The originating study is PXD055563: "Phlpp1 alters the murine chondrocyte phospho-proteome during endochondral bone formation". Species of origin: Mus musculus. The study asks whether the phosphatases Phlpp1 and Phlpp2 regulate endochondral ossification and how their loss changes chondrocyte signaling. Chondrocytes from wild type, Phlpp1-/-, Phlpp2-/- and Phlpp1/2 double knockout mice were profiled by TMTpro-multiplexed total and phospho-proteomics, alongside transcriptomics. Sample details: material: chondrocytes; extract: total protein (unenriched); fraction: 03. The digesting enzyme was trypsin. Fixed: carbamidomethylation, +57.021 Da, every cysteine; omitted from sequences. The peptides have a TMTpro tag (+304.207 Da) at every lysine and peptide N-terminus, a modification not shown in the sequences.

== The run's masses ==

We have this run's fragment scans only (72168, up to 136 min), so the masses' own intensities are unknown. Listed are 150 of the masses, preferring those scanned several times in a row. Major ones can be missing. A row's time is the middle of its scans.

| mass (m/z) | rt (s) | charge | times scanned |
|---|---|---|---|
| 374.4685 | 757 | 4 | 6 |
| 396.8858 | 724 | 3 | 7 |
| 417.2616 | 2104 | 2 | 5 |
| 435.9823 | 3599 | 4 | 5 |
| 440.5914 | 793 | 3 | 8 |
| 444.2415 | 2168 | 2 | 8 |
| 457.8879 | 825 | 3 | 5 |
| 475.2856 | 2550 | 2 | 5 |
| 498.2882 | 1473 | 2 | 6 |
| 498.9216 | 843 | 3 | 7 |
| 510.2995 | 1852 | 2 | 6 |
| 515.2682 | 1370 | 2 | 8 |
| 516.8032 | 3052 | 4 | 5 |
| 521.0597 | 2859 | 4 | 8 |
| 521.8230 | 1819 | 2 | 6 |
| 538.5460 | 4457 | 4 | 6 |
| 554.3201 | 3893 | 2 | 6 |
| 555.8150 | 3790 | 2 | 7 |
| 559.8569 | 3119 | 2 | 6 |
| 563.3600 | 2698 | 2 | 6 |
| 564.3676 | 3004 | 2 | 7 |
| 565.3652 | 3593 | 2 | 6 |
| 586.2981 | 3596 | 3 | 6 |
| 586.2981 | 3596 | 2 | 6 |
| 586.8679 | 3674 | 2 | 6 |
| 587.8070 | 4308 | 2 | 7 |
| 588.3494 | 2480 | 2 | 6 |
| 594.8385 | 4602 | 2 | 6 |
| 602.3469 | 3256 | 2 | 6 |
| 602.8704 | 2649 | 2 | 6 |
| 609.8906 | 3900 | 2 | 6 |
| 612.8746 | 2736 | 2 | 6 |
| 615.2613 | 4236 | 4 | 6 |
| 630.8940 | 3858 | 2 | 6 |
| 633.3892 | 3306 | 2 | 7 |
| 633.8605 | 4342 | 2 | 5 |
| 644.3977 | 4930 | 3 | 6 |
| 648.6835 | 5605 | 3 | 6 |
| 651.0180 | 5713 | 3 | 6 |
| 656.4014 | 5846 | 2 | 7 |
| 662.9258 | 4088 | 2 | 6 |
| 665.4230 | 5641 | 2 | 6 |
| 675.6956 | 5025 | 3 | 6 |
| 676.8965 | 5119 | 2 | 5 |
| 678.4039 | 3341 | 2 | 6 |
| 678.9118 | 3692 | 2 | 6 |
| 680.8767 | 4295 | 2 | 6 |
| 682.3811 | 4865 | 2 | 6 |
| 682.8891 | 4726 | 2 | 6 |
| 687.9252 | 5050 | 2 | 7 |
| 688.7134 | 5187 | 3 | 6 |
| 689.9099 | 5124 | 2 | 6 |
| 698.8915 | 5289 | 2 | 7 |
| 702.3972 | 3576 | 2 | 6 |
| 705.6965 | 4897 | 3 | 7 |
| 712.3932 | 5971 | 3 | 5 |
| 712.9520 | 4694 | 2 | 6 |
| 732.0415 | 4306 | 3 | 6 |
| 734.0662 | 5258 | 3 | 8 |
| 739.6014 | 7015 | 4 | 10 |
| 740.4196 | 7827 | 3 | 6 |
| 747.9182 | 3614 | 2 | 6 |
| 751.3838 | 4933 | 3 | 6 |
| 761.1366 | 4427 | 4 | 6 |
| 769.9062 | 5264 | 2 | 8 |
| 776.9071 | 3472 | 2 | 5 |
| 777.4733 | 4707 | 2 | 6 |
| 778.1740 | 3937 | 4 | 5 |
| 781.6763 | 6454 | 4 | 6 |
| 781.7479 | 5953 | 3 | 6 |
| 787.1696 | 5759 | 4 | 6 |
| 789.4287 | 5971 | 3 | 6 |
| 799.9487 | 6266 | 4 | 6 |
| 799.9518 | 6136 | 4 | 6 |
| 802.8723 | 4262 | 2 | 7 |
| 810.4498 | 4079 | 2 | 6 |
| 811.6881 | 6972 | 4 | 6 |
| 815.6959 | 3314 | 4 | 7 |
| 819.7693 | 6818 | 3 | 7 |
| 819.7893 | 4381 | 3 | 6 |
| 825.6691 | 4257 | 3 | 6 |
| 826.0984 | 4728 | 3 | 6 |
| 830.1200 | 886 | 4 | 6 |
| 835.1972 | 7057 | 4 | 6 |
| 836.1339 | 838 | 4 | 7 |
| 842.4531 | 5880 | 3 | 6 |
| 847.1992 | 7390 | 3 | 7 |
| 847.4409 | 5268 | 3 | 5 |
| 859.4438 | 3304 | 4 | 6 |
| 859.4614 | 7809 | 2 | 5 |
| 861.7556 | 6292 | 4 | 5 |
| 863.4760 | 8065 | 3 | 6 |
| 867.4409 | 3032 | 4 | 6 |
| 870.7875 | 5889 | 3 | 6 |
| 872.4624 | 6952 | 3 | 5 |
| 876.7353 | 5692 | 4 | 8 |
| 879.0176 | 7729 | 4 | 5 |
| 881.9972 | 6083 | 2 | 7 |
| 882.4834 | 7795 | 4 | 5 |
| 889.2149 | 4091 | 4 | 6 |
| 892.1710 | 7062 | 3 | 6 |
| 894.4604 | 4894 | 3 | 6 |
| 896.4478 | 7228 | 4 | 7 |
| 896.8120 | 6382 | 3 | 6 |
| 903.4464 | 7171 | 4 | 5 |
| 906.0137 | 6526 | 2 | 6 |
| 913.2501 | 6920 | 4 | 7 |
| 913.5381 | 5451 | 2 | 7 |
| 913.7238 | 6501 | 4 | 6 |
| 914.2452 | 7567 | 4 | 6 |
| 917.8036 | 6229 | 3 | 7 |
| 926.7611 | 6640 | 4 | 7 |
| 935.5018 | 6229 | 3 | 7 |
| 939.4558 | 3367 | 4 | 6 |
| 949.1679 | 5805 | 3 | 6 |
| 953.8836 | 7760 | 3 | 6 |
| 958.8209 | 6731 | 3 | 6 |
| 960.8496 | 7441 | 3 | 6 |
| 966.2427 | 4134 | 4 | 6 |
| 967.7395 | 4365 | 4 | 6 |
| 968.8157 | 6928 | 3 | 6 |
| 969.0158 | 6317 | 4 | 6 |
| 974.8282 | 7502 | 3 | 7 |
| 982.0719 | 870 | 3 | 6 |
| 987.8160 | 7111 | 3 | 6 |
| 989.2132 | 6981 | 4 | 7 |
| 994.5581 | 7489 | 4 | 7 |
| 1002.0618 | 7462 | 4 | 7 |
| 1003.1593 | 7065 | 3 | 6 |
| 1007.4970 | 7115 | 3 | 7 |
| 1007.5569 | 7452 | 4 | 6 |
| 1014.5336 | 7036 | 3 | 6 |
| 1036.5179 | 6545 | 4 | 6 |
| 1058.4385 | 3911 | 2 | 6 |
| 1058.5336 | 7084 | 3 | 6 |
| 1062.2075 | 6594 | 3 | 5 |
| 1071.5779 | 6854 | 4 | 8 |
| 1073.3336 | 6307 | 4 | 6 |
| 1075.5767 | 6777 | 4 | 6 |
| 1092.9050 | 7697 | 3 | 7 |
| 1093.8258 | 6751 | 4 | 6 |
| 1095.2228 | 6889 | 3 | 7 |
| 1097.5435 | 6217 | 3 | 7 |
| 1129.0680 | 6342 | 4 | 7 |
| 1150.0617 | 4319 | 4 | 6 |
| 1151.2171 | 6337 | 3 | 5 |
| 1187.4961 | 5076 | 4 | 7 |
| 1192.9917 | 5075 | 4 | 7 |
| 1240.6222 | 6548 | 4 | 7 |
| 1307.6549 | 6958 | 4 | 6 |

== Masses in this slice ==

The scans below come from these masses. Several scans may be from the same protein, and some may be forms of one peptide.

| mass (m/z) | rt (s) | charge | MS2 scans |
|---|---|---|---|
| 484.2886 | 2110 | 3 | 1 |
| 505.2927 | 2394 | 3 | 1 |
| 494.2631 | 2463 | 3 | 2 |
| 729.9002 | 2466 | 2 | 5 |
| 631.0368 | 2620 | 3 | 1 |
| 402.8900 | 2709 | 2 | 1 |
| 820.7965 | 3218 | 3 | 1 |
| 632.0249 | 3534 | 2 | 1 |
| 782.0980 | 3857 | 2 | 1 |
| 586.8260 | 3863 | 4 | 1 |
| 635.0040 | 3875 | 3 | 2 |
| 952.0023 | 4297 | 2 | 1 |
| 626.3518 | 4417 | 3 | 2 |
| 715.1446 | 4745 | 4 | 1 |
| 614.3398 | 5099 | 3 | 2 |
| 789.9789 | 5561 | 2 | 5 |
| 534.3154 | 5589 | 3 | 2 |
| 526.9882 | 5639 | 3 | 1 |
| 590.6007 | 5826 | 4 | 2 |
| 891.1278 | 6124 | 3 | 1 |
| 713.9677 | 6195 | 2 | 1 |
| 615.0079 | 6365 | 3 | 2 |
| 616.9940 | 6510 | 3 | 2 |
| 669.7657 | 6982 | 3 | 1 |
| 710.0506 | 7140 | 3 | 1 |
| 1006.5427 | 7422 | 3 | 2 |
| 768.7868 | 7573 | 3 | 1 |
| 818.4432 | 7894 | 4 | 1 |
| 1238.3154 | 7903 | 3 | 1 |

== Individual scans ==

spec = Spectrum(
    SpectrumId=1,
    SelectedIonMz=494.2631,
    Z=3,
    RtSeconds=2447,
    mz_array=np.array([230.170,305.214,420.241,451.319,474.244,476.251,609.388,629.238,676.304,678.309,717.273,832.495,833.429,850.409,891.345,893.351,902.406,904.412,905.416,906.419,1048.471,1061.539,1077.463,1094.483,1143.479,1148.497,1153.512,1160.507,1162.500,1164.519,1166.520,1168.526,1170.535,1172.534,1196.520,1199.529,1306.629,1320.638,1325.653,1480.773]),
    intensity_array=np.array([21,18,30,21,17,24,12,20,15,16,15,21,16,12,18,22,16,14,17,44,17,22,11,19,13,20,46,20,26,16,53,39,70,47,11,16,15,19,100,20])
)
Peak assignments:
mz,ion
451.319,y1 +K
609.388,y3 +SA
833.429,y5 +SD(na)
1061.539,y7 +VE
420.241,b1 +D
1480.773,precursor
305.214,tag ion
Putative peptide: DVESDSAK with a sodium ion in place of a proton (+21.982 Da); the site is not settled [weak]

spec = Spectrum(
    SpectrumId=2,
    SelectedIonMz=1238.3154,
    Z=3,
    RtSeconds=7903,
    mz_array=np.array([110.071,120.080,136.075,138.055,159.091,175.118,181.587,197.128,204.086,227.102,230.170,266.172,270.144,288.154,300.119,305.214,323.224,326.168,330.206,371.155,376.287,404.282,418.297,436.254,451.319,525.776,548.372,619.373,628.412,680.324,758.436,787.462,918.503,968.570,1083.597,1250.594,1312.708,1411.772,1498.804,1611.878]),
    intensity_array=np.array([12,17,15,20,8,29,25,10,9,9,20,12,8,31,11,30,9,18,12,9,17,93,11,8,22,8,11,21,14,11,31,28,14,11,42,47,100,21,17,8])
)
Peak assignments:
mz,ion
175.118,y1 +R
628.412,y6
1312.708,y12
1411.772,y13 +V
1498.804,y14 +S
1611.878,y15 +L
404.282,b1 +V
758.436,b4 +PQE
968.570,b6 +PL
1083.597,b7 +D
918.503,y17-18(2+)
376.287,a1
197.128,internal-VP
227.102,internal-EP
300.119,internal-DPS
326.168,internal-PLD
371.155,internal-PSDA
680.324,internal-PQEPLD
120.080,imm. F
305.214,tag ion
Putative peptide: VPQEPLDPSDAEEFLELSVPEESLEGLIVAR selected as M+1 [strong]

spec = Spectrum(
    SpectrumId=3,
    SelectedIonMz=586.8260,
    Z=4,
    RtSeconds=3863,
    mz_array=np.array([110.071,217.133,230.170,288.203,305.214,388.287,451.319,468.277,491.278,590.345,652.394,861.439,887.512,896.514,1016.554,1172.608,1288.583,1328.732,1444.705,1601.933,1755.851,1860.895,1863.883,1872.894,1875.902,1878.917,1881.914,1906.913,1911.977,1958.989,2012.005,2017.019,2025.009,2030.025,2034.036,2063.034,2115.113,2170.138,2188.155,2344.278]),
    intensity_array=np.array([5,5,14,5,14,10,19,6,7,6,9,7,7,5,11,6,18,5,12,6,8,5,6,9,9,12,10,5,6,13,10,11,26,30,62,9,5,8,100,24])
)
Peak assignments: none
Putative peptide: no reliable match

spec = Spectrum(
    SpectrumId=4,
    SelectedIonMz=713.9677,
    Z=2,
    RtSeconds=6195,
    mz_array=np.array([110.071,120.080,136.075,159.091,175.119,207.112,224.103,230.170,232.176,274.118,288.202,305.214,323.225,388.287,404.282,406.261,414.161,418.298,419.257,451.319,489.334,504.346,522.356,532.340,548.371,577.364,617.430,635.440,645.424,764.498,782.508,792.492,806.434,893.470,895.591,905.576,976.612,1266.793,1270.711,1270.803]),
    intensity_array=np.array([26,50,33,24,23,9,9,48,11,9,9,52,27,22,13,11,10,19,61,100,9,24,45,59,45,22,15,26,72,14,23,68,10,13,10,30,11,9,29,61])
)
Peak assignments:
mz,ion
451.319,y1 +K
522.356,y2 +A
635.440,y3 +I
782.508,y4 +F
895.591,y5 +L
419.257,b1 +N
532.340,b2 +L
645.424,b3 +L
792.492,b4 +F
905.576,b5 +I
976.612,b6 +A
764.498,y4-18
504.346,a2
617.430,a3
120.080,imm. F
305.214,tag ion
Putative peptide: NLLFIAK [very strong]

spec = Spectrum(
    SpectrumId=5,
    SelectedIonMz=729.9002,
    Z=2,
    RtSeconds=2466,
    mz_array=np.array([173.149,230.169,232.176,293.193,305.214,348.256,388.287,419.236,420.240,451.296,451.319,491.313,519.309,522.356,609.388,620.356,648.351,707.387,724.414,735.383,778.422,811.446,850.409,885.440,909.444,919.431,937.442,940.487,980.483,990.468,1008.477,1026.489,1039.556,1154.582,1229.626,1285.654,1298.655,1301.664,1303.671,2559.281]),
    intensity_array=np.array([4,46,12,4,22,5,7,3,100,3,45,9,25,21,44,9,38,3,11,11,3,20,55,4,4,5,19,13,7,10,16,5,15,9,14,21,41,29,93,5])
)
Peak assignments:
mz,ion
451.319,y1 +K
522.356,y2 +A
609.388,y3 +S
724.414,y4 +D
811.446,y5 +S
940.487,y6 +E
1039.556,y7 +V
420.240,b1 +D
519.309,b2 +V
648.351,b3 +E
735.383,b4 +S
850.409,b5 +D
937.442,b6 +S
1008.477,b7 +A
707.387,y4-17
919.431,b6-18
990.468,b7-18
491.313,a2
620.356,a3
909.444,a6
980.483,a7
305.214,tag ion
Putative peptide: DVESDSAK [very strong]

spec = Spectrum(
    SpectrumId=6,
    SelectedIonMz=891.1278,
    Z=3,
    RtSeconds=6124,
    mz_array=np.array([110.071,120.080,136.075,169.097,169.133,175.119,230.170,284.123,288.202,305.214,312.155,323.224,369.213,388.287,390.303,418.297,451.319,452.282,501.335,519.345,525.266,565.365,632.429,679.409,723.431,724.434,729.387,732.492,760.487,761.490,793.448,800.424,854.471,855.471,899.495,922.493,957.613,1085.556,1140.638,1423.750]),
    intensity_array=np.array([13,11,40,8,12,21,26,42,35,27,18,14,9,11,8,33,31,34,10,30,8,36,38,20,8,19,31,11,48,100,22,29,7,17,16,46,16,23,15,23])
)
Peak assignments:
mz,ion
175.119,y1 +R
288.202,y2 +L
729.387,y6
800.424,y7 +A
899.495,y8 +V
1140.638,y10 +LQ
1423.750,y13 +PAD
452.282,b1 +F
565.365,b2 +I
679.409,b3 +N
793.448,b4 +N
922.493,b5 +E
1085.556,b6 +Y
169.097,internal-PA
284.123,internal-PAD
369.213,internal-VAPT
525.266,internal-PADLQ
120.080,imm. F
136.075,imm. Y
305.214,tag ion
Putative peptide: FINNEYYPADLQVAPTQDLR [very strong]
Further peaks fit a co-eluting peptide: LTLQPVDNSTISLQMGTNK (3+), giving y1 451.319, b2 519.345, b3 632.429, y4 723.431, b4 760.487, y5 854.471

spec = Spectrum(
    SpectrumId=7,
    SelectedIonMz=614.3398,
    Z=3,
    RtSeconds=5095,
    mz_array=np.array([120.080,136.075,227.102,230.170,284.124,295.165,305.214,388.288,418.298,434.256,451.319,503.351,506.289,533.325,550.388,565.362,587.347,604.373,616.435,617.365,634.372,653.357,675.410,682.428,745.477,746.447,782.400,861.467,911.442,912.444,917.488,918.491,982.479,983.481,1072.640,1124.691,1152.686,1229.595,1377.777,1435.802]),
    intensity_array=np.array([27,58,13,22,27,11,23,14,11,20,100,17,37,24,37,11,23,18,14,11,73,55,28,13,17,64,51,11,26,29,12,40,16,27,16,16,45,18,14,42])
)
Peak assignments:
mz,ion
451.319,y1 +K
604.373,y2 +H(ox)
675.410,y3 +A
746.447,y4 +A
506.289,b2 +SN
653.357,b3 +F
782.400,b4 +E
911.442,b5 +E
982.479,b6 +A
587.347,y2-17
120.080,imm. F
305.214,tag ion
912.444,b5 13C
Putative peptide: SNFEEALAAH(ox)K [strong]

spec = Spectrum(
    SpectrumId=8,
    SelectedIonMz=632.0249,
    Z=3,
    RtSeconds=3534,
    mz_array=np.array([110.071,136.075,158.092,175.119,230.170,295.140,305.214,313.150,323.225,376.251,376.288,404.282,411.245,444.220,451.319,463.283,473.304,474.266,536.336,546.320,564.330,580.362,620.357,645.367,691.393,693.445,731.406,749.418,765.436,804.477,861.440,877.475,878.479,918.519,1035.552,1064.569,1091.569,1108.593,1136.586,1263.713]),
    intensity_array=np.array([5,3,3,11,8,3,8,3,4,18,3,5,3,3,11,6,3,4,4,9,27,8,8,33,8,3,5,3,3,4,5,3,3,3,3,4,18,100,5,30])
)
Peak assignments:
mz,ion
451.319,y1 +K
580.362,y2 +E
693.445,y3 +I
376.251,b1 +A
473.304,b2 +P
1108.593,y8-18
305.214,tag ion
Putative peptide: APPPTAGSM(ox)AIEK [strong]
Further peaks fit a co-eluting peptide: VTDALNATR (2+), giving y1 175.119, b3 620.357, y6 645.367, b4 691.393, b5 804.477, y8 861.440, b6 918.519

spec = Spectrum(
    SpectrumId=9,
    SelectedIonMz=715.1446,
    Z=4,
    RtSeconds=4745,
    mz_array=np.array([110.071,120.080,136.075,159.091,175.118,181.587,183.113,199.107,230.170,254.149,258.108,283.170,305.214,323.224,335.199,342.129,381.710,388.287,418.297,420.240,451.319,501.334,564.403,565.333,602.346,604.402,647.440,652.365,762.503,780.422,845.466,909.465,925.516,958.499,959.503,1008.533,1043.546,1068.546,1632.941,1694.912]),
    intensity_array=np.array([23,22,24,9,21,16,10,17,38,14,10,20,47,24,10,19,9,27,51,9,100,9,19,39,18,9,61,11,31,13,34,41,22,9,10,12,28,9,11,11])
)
Peak assignments:
mz,ion
451.319,y1 +K
647.440,y3 +PV
604.402,y5(2+) +KQ
925.516,y10(2+)
418.297,b1 +L
565.333,b2 +M(ox)
652.365,b3 +S
780.422,b4 +Q
909.465,b5 +E
1008.533,b6 +V
501.334,b2-64
845.466,b5-64
258.108,internal-QE
342.129,internal-PED
159.091,imm. W
305.214,tag ion
Putative peptide: LM(ox)SQEVPEDWDKQPVK [very strong]

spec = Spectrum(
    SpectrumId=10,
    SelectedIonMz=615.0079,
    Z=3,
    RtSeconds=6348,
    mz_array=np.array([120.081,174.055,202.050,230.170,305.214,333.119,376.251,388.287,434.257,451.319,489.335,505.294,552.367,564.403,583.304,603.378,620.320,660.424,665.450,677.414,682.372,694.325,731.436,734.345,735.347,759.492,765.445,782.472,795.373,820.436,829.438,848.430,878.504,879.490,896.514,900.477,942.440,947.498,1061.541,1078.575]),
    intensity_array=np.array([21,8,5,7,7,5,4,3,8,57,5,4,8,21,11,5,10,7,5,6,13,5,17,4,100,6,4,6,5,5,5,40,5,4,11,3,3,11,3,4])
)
Peak assignments:
mz,ion
451.319,y1 +K
564.403,y2 +L
782.472,y3 +W(diox)
896.514,y4 +N
434.257,b1 +E
505.294,b2 +A
620.320,b3 +D
735.347,b4 +D
848.430,b5 +I
947.498,b6 +V
1061.541,b7 +N
765.445,y3-17
878.504,y4-18
879.490,y4-17
820.436,a5
333.119,internal-NW(diox)
305.214,tag ion
Putative peptide: EADDIVNW(diox)LK [strong]

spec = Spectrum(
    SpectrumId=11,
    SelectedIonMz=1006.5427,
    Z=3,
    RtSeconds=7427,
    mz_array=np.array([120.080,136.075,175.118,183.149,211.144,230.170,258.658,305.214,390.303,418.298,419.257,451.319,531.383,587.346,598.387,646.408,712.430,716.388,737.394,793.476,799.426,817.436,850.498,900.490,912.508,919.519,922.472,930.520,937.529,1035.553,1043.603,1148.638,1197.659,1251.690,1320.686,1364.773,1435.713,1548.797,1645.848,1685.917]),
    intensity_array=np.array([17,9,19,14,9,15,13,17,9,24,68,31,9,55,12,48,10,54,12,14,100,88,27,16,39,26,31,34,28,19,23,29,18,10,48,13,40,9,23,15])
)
Peak assignments:
mz,ion
175.118,y1 +R
737.394,y6
922.472,y8 +GQ
1035.553,y9 +L
1148.638,y10 +L
1320.686,y12 +GD
1435.713,y13 +N(deam)
1548.797,y14 +L
1645.848,y15 +P
419.257,b1 +N
587.346,b3 +PA
716.388,b4 +E
817.436,b5 +T
930.520,b6 +L
1043.603,b7 +L
799.426,b5-18
912.508,b6-18
183.149,internal-PL-28
211.144,internal-PL
136.075,imm. Y
305.214,tag ion
Putative peptide: NPAETLLLSEPLN(deam)GDLLGQYSQLAR [strong]

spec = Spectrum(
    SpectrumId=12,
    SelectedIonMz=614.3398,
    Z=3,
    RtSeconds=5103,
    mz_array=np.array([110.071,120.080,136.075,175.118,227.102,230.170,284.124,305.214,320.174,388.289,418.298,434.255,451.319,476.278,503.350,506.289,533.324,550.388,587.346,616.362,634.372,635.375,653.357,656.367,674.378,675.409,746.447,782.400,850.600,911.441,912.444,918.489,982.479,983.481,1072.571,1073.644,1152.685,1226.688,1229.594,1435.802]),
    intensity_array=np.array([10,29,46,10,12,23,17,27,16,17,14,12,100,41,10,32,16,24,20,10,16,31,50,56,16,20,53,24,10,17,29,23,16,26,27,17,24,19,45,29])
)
The same precursor as scan 7 and at about the same time. The peaks in common include scan 7's b2, b3, b4, b5, b6, y1, y3 and y4.
Peak assignments:
mz,ion
451.319,y1 +K
675.409,y3 +AH(ox)
746.447,y4 +A
506.289,b2 +SN
653.357,b3 +F
782.400,b4 +E
911.441,b5 +E
982.479,b6 +A
587.346,y2-17
110.071,imm. H
120.080,imm. F
305.214,tag ion
Putative peptide: SNFEEALAAH(ox)K [moderate]

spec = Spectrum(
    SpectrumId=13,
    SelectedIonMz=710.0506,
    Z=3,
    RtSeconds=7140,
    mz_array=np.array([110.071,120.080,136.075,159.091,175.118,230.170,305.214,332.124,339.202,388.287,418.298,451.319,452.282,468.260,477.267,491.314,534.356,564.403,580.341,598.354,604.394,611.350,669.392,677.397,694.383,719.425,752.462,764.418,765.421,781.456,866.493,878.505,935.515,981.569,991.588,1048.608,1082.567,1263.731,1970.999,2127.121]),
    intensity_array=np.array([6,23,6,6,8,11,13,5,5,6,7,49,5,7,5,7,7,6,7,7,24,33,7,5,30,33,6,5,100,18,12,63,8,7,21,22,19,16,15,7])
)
Peak assignments:
mz,ion
451.319,y1 +K
598.354,y2 +M(ox)
669.392,y3 +A
491.314,b2 +SV
604.394,b3 +L
719.425,b4 +D
866.493,b5 +F
1082.567,b7 +SE
534.356,y2-64
752.462,y4-64
935.515,b6-18
120.080,imm. F
305.214,tag ion
Putative peptide: SVLDFSEVMFAM(ox)K [very strong]
Further peaks fit a co-eluting peptide: FGANAILGVSLAVCK (3+), giving b3 580.341, y2 611.350, b4 694.383, b5 765.421, y4 781.456, b6 878.505, y6 981.569, b7 991.588, b8 1048.608

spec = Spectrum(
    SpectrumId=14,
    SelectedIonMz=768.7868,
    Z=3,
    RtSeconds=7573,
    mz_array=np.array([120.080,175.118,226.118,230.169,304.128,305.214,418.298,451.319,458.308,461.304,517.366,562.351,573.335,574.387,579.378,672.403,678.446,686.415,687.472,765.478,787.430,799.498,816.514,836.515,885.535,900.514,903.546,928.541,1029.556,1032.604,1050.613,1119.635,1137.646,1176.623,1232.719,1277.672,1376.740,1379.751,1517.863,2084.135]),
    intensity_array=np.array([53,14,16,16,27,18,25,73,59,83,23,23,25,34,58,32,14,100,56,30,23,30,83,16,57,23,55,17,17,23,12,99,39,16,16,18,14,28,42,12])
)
Peak assignments:
mz,ion
451.319,y1 +K
579.378,y2 +Q
678.446,y3 +V
765.478,y4 +S
836.515,y5 +A
418.298,b1 +L
517.366,b2 +V
574.387,b3 +G
687.472,b4 +L
816.514,b5 +E
903.546,b6 +S
1050.613,b7 +F
1137.646,b8 +S
562.351,y2-17
885.535,b6-18
1032.604,b7-18
1119.635,b8-18
1232.719,b9-18
120.080,imm. F
305.214,tag ion
Putative peptide: LVGLESFSLAFASVQK [very strong]

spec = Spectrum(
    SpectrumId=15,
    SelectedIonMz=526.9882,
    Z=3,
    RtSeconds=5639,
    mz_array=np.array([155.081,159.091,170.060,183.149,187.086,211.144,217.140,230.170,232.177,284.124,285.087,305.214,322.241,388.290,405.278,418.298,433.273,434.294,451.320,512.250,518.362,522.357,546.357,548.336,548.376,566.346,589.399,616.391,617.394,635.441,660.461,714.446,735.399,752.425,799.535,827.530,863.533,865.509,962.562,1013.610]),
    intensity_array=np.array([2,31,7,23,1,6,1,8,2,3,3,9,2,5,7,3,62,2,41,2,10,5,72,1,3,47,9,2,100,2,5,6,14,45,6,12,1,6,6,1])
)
Peak assignments:
mz,ion
451.320,y1 +K
566.346,y2 +D
752.425,y3 +W
865.509,y4 +I
962.562,y5 +P
433.273,b1 +Q
546.357,b2 +L
617.394,b3 +A
714.446,b4 +P
827.530,b5 +I
1013.610,b6 +W
434.294,y1-17
548.336,y2-18
735.399,y3-17
405.278,a1
518.362,a2
589.399,a3
799.535,a5
183.149,internal-PI-28
211.144,internal-PI
512.250,internal-PIWD
159.091,imm. W
305.214,tag ion
Putative peptide: QLAPIWDK [very strong]

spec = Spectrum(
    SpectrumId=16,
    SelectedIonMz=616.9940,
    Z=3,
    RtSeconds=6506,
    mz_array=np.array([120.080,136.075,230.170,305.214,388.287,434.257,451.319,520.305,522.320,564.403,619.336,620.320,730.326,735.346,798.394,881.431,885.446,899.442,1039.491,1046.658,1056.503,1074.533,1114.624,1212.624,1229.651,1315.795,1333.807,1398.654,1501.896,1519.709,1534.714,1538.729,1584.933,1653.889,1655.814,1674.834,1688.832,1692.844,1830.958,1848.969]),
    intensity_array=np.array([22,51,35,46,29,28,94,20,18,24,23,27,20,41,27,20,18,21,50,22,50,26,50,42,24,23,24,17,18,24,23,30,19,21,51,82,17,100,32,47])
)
Peak assignments: none
Putative peptide: no peptide assigned

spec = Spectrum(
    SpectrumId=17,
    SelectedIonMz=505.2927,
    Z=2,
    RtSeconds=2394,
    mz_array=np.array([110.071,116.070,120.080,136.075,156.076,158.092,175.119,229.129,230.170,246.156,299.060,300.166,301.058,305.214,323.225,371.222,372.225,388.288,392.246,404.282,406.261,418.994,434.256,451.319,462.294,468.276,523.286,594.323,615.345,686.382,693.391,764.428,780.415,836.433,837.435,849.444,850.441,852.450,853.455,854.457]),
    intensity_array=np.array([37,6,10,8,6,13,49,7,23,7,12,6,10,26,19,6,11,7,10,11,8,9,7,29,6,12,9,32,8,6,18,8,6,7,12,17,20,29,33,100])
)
Peak assignments:
mz,ion
175.119,y1 +R
246.156,y2 +A
523.286,b2 +M(ox)A
594.323,b3 +A
693.391,b4 +V
764.428,b5 +A
158.092,y1-17
229.129,y2-17
300.166,y3-17
305.214,tag ion
Putative peptide: M(ox)AAVAAR [very strong]

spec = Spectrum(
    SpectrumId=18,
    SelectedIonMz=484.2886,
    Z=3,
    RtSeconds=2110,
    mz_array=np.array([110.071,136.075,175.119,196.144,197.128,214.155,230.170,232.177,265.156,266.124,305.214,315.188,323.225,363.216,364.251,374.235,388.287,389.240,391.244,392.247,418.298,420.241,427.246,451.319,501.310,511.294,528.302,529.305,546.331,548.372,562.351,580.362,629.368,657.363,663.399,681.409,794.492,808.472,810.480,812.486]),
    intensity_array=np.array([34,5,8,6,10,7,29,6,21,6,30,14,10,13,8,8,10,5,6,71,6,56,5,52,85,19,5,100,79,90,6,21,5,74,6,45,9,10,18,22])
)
Peak assignments:
mz,ion
451.319,y1 +K
580.362,y2 +E
681.409,y3 +T
794.492,y4 +I
392.247,b1 +S
529.305,b2 +H
265.156,b2(2+)
657.363,b3 +Q
562.351,y2-18
663.399,y3-18
389.240,y4-17(2+)
511.294,b2-18
427.246,b5-18(2+)
364.251,a1
501.310,a2
629.368,a3
266.124,internal-HQ
110.071,imm. H
305.214,tag ion
Putative peptide: SHQITEK [very strong]

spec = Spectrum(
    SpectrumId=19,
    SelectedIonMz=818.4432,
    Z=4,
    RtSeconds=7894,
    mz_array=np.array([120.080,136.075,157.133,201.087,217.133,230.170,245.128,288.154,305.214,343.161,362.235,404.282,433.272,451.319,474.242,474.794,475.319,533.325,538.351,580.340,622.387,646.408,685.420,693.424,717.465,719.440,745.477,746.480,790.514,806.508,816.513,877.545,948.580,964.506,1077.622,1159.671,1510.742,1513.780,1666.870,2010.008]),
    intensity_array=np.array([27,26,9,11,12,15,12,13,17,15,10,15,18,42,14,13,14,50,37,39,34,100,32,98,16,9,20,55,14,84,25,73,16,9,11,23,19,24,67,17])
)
Peak assignments:
mz,ion
451.319,y1 +K
538.351,y2 +S
685.420,y3 +F
2010.008,y16
433.272,b1 +Q
580.340,b2 +F
693.424,b3 +L
806.508,b4 +L
877.545,b5 +A
948.580,b6 +A
1077.622,b7 +E
1513.780,b11
201.087,internal-AE
217.133,internal-PF-28
245.128,internal-PF
343.161,internal-AAEA
120.080,imm. F
305.214,tag ion
Putative peptide: QFLLAAEAIDDIPFGITSNSGVFSK with a sodium ion in place of a proton (+21.982 Da) (unlocalised) [strong]

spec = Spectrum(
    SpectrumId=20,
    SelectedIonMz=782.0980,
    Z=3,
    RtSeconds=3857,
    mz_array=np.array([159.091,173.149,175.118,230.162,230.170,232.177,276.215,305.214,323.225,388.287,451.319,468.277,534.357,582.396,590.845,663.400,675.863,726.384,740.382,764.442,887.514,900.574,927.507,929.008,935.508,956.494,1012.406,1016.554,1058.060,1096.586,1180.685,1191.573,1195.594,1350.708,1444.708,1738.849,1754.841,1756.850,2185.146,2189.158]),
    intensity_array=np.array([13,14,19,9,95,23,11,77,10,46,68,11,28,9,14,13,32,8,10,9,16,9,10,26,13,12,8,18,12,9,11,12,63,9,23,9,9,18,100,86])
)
Peak assignments:
mz,ion
451.319,y1 +K
1444.708,y10
468.277,b1 +Y
900.574,b2 +K
1350.708,b6
675.863,b6(2+)
740.382,b7(2+) +E
305.214,tag ion
Putative peptide: YKPESDELTAEK with a sodium ion in place of a proton (+21.982 Da) (unlocalised) [weak]

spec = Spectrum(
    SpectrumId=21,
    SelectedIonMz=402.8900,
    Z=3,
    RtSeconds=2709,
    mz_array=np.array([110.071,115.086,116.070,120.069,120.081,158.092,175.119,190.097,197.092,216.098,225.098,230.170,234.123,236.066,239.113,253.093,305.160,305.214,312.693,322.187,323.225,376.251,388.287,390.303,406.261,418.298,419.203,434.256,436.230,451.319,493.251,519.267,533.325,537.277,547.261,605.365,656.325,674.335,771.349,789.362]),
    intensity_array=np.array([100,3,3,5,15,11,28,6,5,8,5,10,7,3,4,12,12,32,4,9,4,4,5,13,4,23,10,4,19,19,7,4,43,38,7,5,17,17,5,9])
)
Peak assignments:
mz,ion
175.119,y1 +R
322.187,y2 +F
436.230,y3 +N
537.277,y4 +T
674.335,y5 +H
789.362,y6 +D
418.298,b1 +L
533.325,b2 +D
158.092,y1-17
305.160,y2-17
419.203,y3-17
519.267,y4-18
656.325,y5-18
771.349,y6-18
390.303,a1
216.098,internal-TN
225.098,internal-DH-28
239.113,internal-HT
253.093,internal-DH
110.071,imm. H
120.081,imm. F
305.214,tag ion
Putative peptide: LDHTNFR [very strong]

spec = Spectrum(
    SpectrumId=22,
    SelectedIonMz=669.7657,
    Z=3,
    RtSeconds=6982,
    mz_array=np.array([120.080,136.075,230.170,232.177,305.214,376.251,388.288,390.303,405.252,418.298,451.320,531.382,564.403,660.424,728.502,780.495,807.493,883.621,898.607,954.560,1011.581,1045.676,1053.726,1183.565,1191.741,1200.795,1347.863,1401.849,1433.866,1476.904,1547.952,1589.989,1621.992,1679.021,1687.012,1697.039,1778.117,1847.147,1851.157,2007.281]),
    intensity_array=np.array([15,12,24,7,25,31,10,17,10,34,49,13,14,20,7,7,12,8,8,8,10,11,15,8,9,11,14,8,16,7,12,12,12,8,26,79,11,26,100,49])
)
Peak assignments:
mz,ion
451.320,y1 +K
883.621,y2 +K
1053.726,y4 +GL
1200.795,y5 +F
1347.863,y6 +F
1476.904,y7 +E
1589.989,y8 +L
418.298,b1 +I
531.382,b2 +L
660.424,b3 +E
807.493,b4 +F
954.560,b5 +F
1011.581,b6 +G
390.303,a1
2007.281,precursor
120.080,imm. F
305.214,tag ion
Putative peptide: ILEFFGLKK [very strong]

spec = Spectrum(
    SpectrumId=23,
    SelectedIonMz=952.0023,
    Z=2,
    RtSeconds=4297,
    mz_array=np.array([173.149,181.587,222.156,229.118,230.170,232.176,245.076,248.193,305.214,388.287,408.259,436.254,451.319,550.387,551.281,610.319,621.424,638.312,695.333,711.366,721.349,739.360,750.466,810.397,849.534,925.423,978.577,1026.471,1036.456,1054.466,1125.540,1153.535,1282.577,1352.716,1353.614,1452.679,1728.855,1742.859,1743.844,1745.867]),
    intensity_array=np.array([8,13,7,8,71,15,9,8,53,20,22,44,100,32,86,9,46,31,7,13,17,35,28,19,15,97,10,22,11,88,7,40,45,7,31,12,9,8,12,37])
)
Peak assignments:
mz,ion
451.319,y1 +K
550.387,y2 +V
621.424,y3 +A
750.466,y4 +E
849.534,y5 +V
978.577,y6 +E
1352.716,y10
436.254,b1 +M
551.281,b2 +D
638.312,b3 +S
739.360,b4 +T
810.397,b5 +A
925.423,b6 +N(deam)
1054.466,b7 +E
1153.535,b8 +V
1282.577,b9 +E
1353.614,b10 +A
1452.679,b11 +V
721.349,b4-18
1036.456,b7-18
408.259,a1
610.319,a3
711.366,a4
1026.471,a7
1125.540,a8
229.118,internal-EV
245.076,internal-N(deam)E
305.214,tag ion
Putative peptide: MDSTAN(deam)EVEAVK [very strong]

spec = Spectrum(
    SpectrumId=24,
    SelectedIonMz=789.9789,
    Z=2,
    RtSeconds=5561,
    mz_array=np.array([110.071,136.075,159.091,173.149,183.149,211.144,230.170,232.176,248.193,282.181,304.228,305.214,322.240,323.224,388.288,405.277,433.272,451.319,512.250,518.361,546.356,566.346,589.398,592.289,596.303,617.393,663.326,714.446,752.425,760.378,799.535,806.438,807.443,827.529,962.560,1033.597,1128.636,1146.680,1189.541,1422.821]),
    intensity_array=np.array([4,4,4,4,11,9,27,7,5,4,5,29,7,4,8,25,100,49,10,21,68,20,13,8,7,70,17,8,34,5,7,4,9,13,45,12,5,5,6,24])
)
The same neutral mass as scan 15, in a different charge state. Recurring here: that scan's b2, b3, b4, b5, y1, y2, y3 and y5.
Peak assignments:
mz,ion
451.319,y1 +K
566.346,y2 +D
752.425,y3 +W
962.560,y5 +PI
1033.597,y6 +A
1146.680,y7 +L
433.272,b1 +Q
546.356,b2 +L
617.393,b3 +A
714.446,b4 +P
827.529,b5 +I
1128.636,b7 +WD
405.277,a1
518.361,a2
589.398,a3
799.535,a5
183.149,internal-PI-28
211.144,internal-PI
282.181,internal-LAP
512.250,internal-PIWD
159.091,imm. W
305.214,tag ion
Putative peptide: QLAPIWDK [very strong]

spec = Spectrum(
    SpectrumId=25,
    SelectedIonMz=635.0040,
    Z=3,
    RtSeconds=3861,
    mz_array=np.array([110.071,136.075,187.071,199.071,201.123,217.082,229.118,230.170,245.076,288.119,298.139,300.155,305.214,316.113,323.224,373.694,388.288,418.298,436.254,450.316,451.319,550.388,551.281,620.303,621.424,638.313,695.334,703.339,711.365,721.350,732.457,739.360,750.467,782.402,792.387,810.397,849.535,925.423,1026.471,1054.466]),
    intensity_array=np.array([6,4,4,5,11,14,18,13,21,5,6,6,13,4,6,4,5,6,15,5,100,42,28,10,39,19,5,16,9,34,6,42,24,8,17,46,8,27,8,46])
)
The same neutral mass as scan 23, in a different charge state, but 7 min earlier. The peaks in common include that scan's b5, b6, b7, y1, y2, y3, y4 and y5.
Peak assignments:
mz,ion
451.319,y1 +K
550.388,y2 +V
621.424,y3 +A
750.467,y4 +E
849.535,y5 +V
436.254,b1 +M
551.281,b2 +D
638.313,b3 +S
739.360,b4 +T
810.397,b5 +A
925.423,b6 +N(deam)
1054.466,b7 +E
732.457,y4-18
620.303,b3-18
721.350,b4-18
792.387,b5-18
711.365,a4
782.402,a5
1026.471,a7
187.071,internal-AN(deam)
201.123,internal-EV-28
217.082,internal-N(deam)E-28
229.118,internal-EV
245.076,internal-N(deam)E
288.119,internal-TAN(deam)
300.155,internal-VEA
316.113,internal-AN(deam)E
305.214,tag ion
Putative peptide: MDSTAN(deam)EVEAVK [very strong]

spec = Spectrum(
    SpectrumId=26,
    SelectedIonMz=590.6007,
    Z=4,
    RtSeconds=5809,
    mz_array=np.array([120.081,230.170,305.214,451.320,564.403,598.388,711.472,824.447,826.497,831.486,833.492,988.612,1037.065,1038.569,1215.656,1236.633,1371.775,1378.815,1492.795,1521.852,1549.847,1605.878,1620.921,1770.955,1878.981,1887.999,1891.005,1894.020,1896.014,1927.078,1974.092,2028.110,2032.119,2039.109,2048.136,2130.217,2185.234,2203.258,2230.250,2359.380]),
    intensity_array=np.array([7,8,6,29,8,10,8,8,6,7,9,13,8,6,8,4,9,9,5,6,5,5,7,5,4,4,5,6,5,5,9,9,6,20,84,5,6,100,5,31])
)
Peak assignments: none
Putative peptide: unknown

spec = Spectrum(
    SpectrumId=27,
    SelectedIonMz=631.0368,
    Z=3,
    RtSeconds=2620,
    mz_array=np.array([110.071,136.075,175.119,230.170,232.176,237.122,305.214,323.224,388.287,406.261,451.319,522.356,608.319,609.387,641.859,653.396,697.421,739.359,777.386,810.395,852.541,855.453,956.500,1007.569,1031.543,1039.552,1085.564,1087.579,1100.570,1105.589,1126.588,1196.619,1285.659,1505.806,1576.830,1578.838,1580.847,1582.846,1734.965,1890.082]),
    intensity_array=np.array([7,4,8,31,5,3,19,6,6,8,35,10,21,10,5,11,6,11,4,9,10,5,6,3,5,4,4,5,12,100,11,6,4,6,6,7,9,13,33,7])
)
Relative to scan 5, this peptide measures about 432.30 Da heavier. Shared peaks include scan 5's y1, y2, y3 and y7. Shifted by that mass: that scan's b1 to 852.541 (b2 here).
Peak assignments:
mz,ion
451.319,y1 +K
522.356,y2 +A
609.387,y3 +S
1039.552,y7
852.541,b2 +KD
641.859,b6(2+)
305.214,tag ion
Putative peptide: KDVESDSAK [very strong]

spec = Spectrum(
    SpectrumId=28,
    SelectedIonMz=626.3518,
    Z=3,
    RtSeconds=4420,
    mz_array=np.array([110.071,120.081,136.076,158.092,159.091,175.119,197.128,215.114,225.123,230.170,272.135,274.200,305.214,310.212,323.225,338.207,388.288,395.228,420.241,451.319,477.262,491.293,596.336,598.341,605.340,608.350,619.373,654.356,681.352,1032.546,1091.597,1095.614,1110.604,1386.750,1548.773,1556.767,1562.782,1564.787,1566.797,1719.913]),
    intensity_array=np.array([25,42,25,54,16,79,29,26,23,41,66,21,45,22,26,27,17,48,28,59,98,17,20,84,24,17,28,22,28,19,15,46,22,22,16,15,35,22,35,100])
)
Peak assignments:
mz,ion
175.119,y1 +R
1110.604,y7
1386.750,y9 +YL
491.293,b1 +W
654.356,b2 +Y
158.092,y1-17
136.076,imm. Y
159.091,imm. W
305.214,tag ion
Putative peptide: WYLATSDKER [strong]

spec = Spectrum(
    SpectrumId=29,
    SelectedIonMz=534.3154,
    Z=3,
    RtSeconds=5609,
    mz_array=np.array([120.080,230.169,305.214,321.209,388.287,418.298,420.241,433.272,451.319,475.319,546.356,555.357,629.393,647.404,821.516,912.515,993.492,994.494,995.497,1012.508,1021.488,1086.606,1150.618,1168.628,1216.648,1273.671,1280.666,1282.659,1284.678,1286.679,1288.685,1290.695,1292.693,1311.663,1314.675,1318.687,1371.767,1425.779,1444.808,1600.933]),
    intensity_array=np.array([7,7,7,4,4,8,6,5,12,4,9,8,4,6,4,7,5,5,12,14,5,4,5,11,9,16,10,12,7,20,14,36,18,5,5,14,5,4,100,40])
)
Peak assignments: none
Putative peptide: no confident match

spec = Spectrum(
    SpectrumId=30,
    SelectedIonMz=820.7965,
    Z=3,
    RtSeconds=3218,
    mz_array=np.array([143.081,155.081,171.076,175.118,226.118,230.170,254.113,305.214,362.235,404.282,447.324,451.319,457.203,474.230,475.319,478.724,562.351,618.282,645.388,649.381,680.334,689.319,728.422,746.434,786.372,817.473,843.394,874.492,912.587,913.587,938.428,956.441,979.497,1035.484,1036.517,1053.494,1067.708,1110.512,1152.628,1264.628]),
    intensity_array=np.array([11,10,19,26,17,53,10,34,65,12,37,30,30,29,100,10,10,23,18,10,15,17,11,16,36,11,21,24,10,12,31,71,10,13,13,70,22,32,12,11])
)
Peak assignments:
mz,ion
451.319,y1 +K
1067.708,y4 +PSK
362.235,b1 +G
475.319,b2 +I
562.351,b3 +S
649.381,b4 +S
979.497,b7 +SNE
1036.517,b8 +G
1264.628,b10 +VE
447.324,a2
746.434,internal-EPSK
305.214,tag ion
Putative peptide: GISSSNEGVEEPSKK [very strong]

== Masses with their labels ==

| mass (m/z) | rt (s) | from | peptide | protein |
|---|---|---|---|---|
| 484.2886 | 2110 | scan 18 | SHQITEK | Utp20 |
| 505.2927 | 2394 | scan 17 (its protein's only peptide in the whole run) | M(ox)AAVAAR | Bckdhb (rests on one peptide) |
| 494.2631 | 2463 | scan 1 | DVESDSAK plus a sodium ion in place of a proton (+21.982 Da), site not determined (only a guess) | P4hb, if the peptide is right |
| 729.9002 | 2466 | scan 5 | DVESDSAK | P4hb |
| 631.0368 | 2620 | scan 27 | KDVESDSAK | P4hb |
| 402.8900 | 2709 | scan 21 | LDHTNFR | Utp20 |
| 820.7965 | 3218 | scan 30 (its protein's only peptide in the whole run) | GISSSNEGVEEPSKK | Cdkn2aip (rests on one peptide) |
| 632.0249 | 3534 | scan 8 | APPPTAGSM(ox)AIEK | Utp20 |
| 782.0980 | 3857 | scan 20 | YKPESDELTAEK with a sodium ion in place of a proton (+21.982 Da) (unlocalised) (only a guess) | P4hb, if the peptide is right |
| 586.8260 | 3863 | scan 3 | no label | - |
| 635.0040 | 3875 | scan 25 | MDSTAN(deam)EVEAVK | P4hb |
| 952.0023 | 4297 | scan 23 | MDSTAN(deam)EVEAVK | P4hb |
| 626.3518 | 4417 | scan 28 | WYLATSDKER | Ap1s1 |
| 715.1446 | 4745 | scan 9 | LM(ox)SQEVPEDWDKQPVK | P4hb |
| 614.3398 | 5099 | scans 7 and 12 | SNFEEALAAH(ox)K | P4hb |
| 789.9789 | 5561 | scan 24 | QLAPIWDK | P4hb |
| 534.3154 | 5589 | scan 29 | no label | - |
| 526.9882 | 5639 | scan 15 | QLAPIWDK | P4hb |
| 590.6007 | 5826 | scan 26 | no label | - |
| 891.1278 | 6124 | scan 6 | FINNEYYPADLQVAPTQDLR | Utp20 |
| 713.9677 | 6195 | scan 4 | NLLFIAK | Utp20 |
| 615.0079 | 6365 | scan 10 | EADDIVNW(diox)LK | P4hb |
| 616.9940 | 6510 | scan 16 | no label | - |
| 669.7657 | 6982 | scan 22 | ILEFFGLKK | P4hb |
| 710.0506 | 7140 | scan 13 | SVLDFSEVMFAM(ox)K | Utp20 |
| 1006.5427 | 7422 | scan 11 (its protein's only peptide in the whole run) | NPAETLLLSEPLN(deam)GDLLGQYSQLAR | Nit1 (rests on one peptide) |
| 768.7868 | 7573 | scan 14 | LVGLESFSLAFASVQK | Utp20 |
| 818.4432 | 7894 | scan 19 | QFLLAAEAIDDIPFGITSNSGVFSK with a sodium ion in place of a proton (+21.982 Da) (unlocalised) | P4hb |
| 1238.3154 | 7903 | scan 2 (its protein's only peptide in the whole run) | VPQEPLDPSDAEEFLELSVPEESLEGLIVAR selected as M+1 | Rtl3 (rests on one peptide) |

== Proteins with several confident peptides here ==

- Scans 4, 6, 8, 13, 14, 18 and 21: 7 peptides of Small subunit processome component 20 homolog (Utp20, Q5XG71). These scans cover residues 401-413, 454-466, 815-821, 849-868, 2196-2202, 2556-2562 and 2706-2721 of its 2788 residues.
- Scans 5, 7, 9, 10, 15, 19, 22, 23, 24, 25 and 27: 9 peptides of Protein disulfide-isomerase (P4hb, P09103). These scans cover residues 34-44, 123-132, 164-197, 303-311, 357-372, 404-411 and 427-438 of its 509 residues. Scans 1, 12 and 20 may belong here too.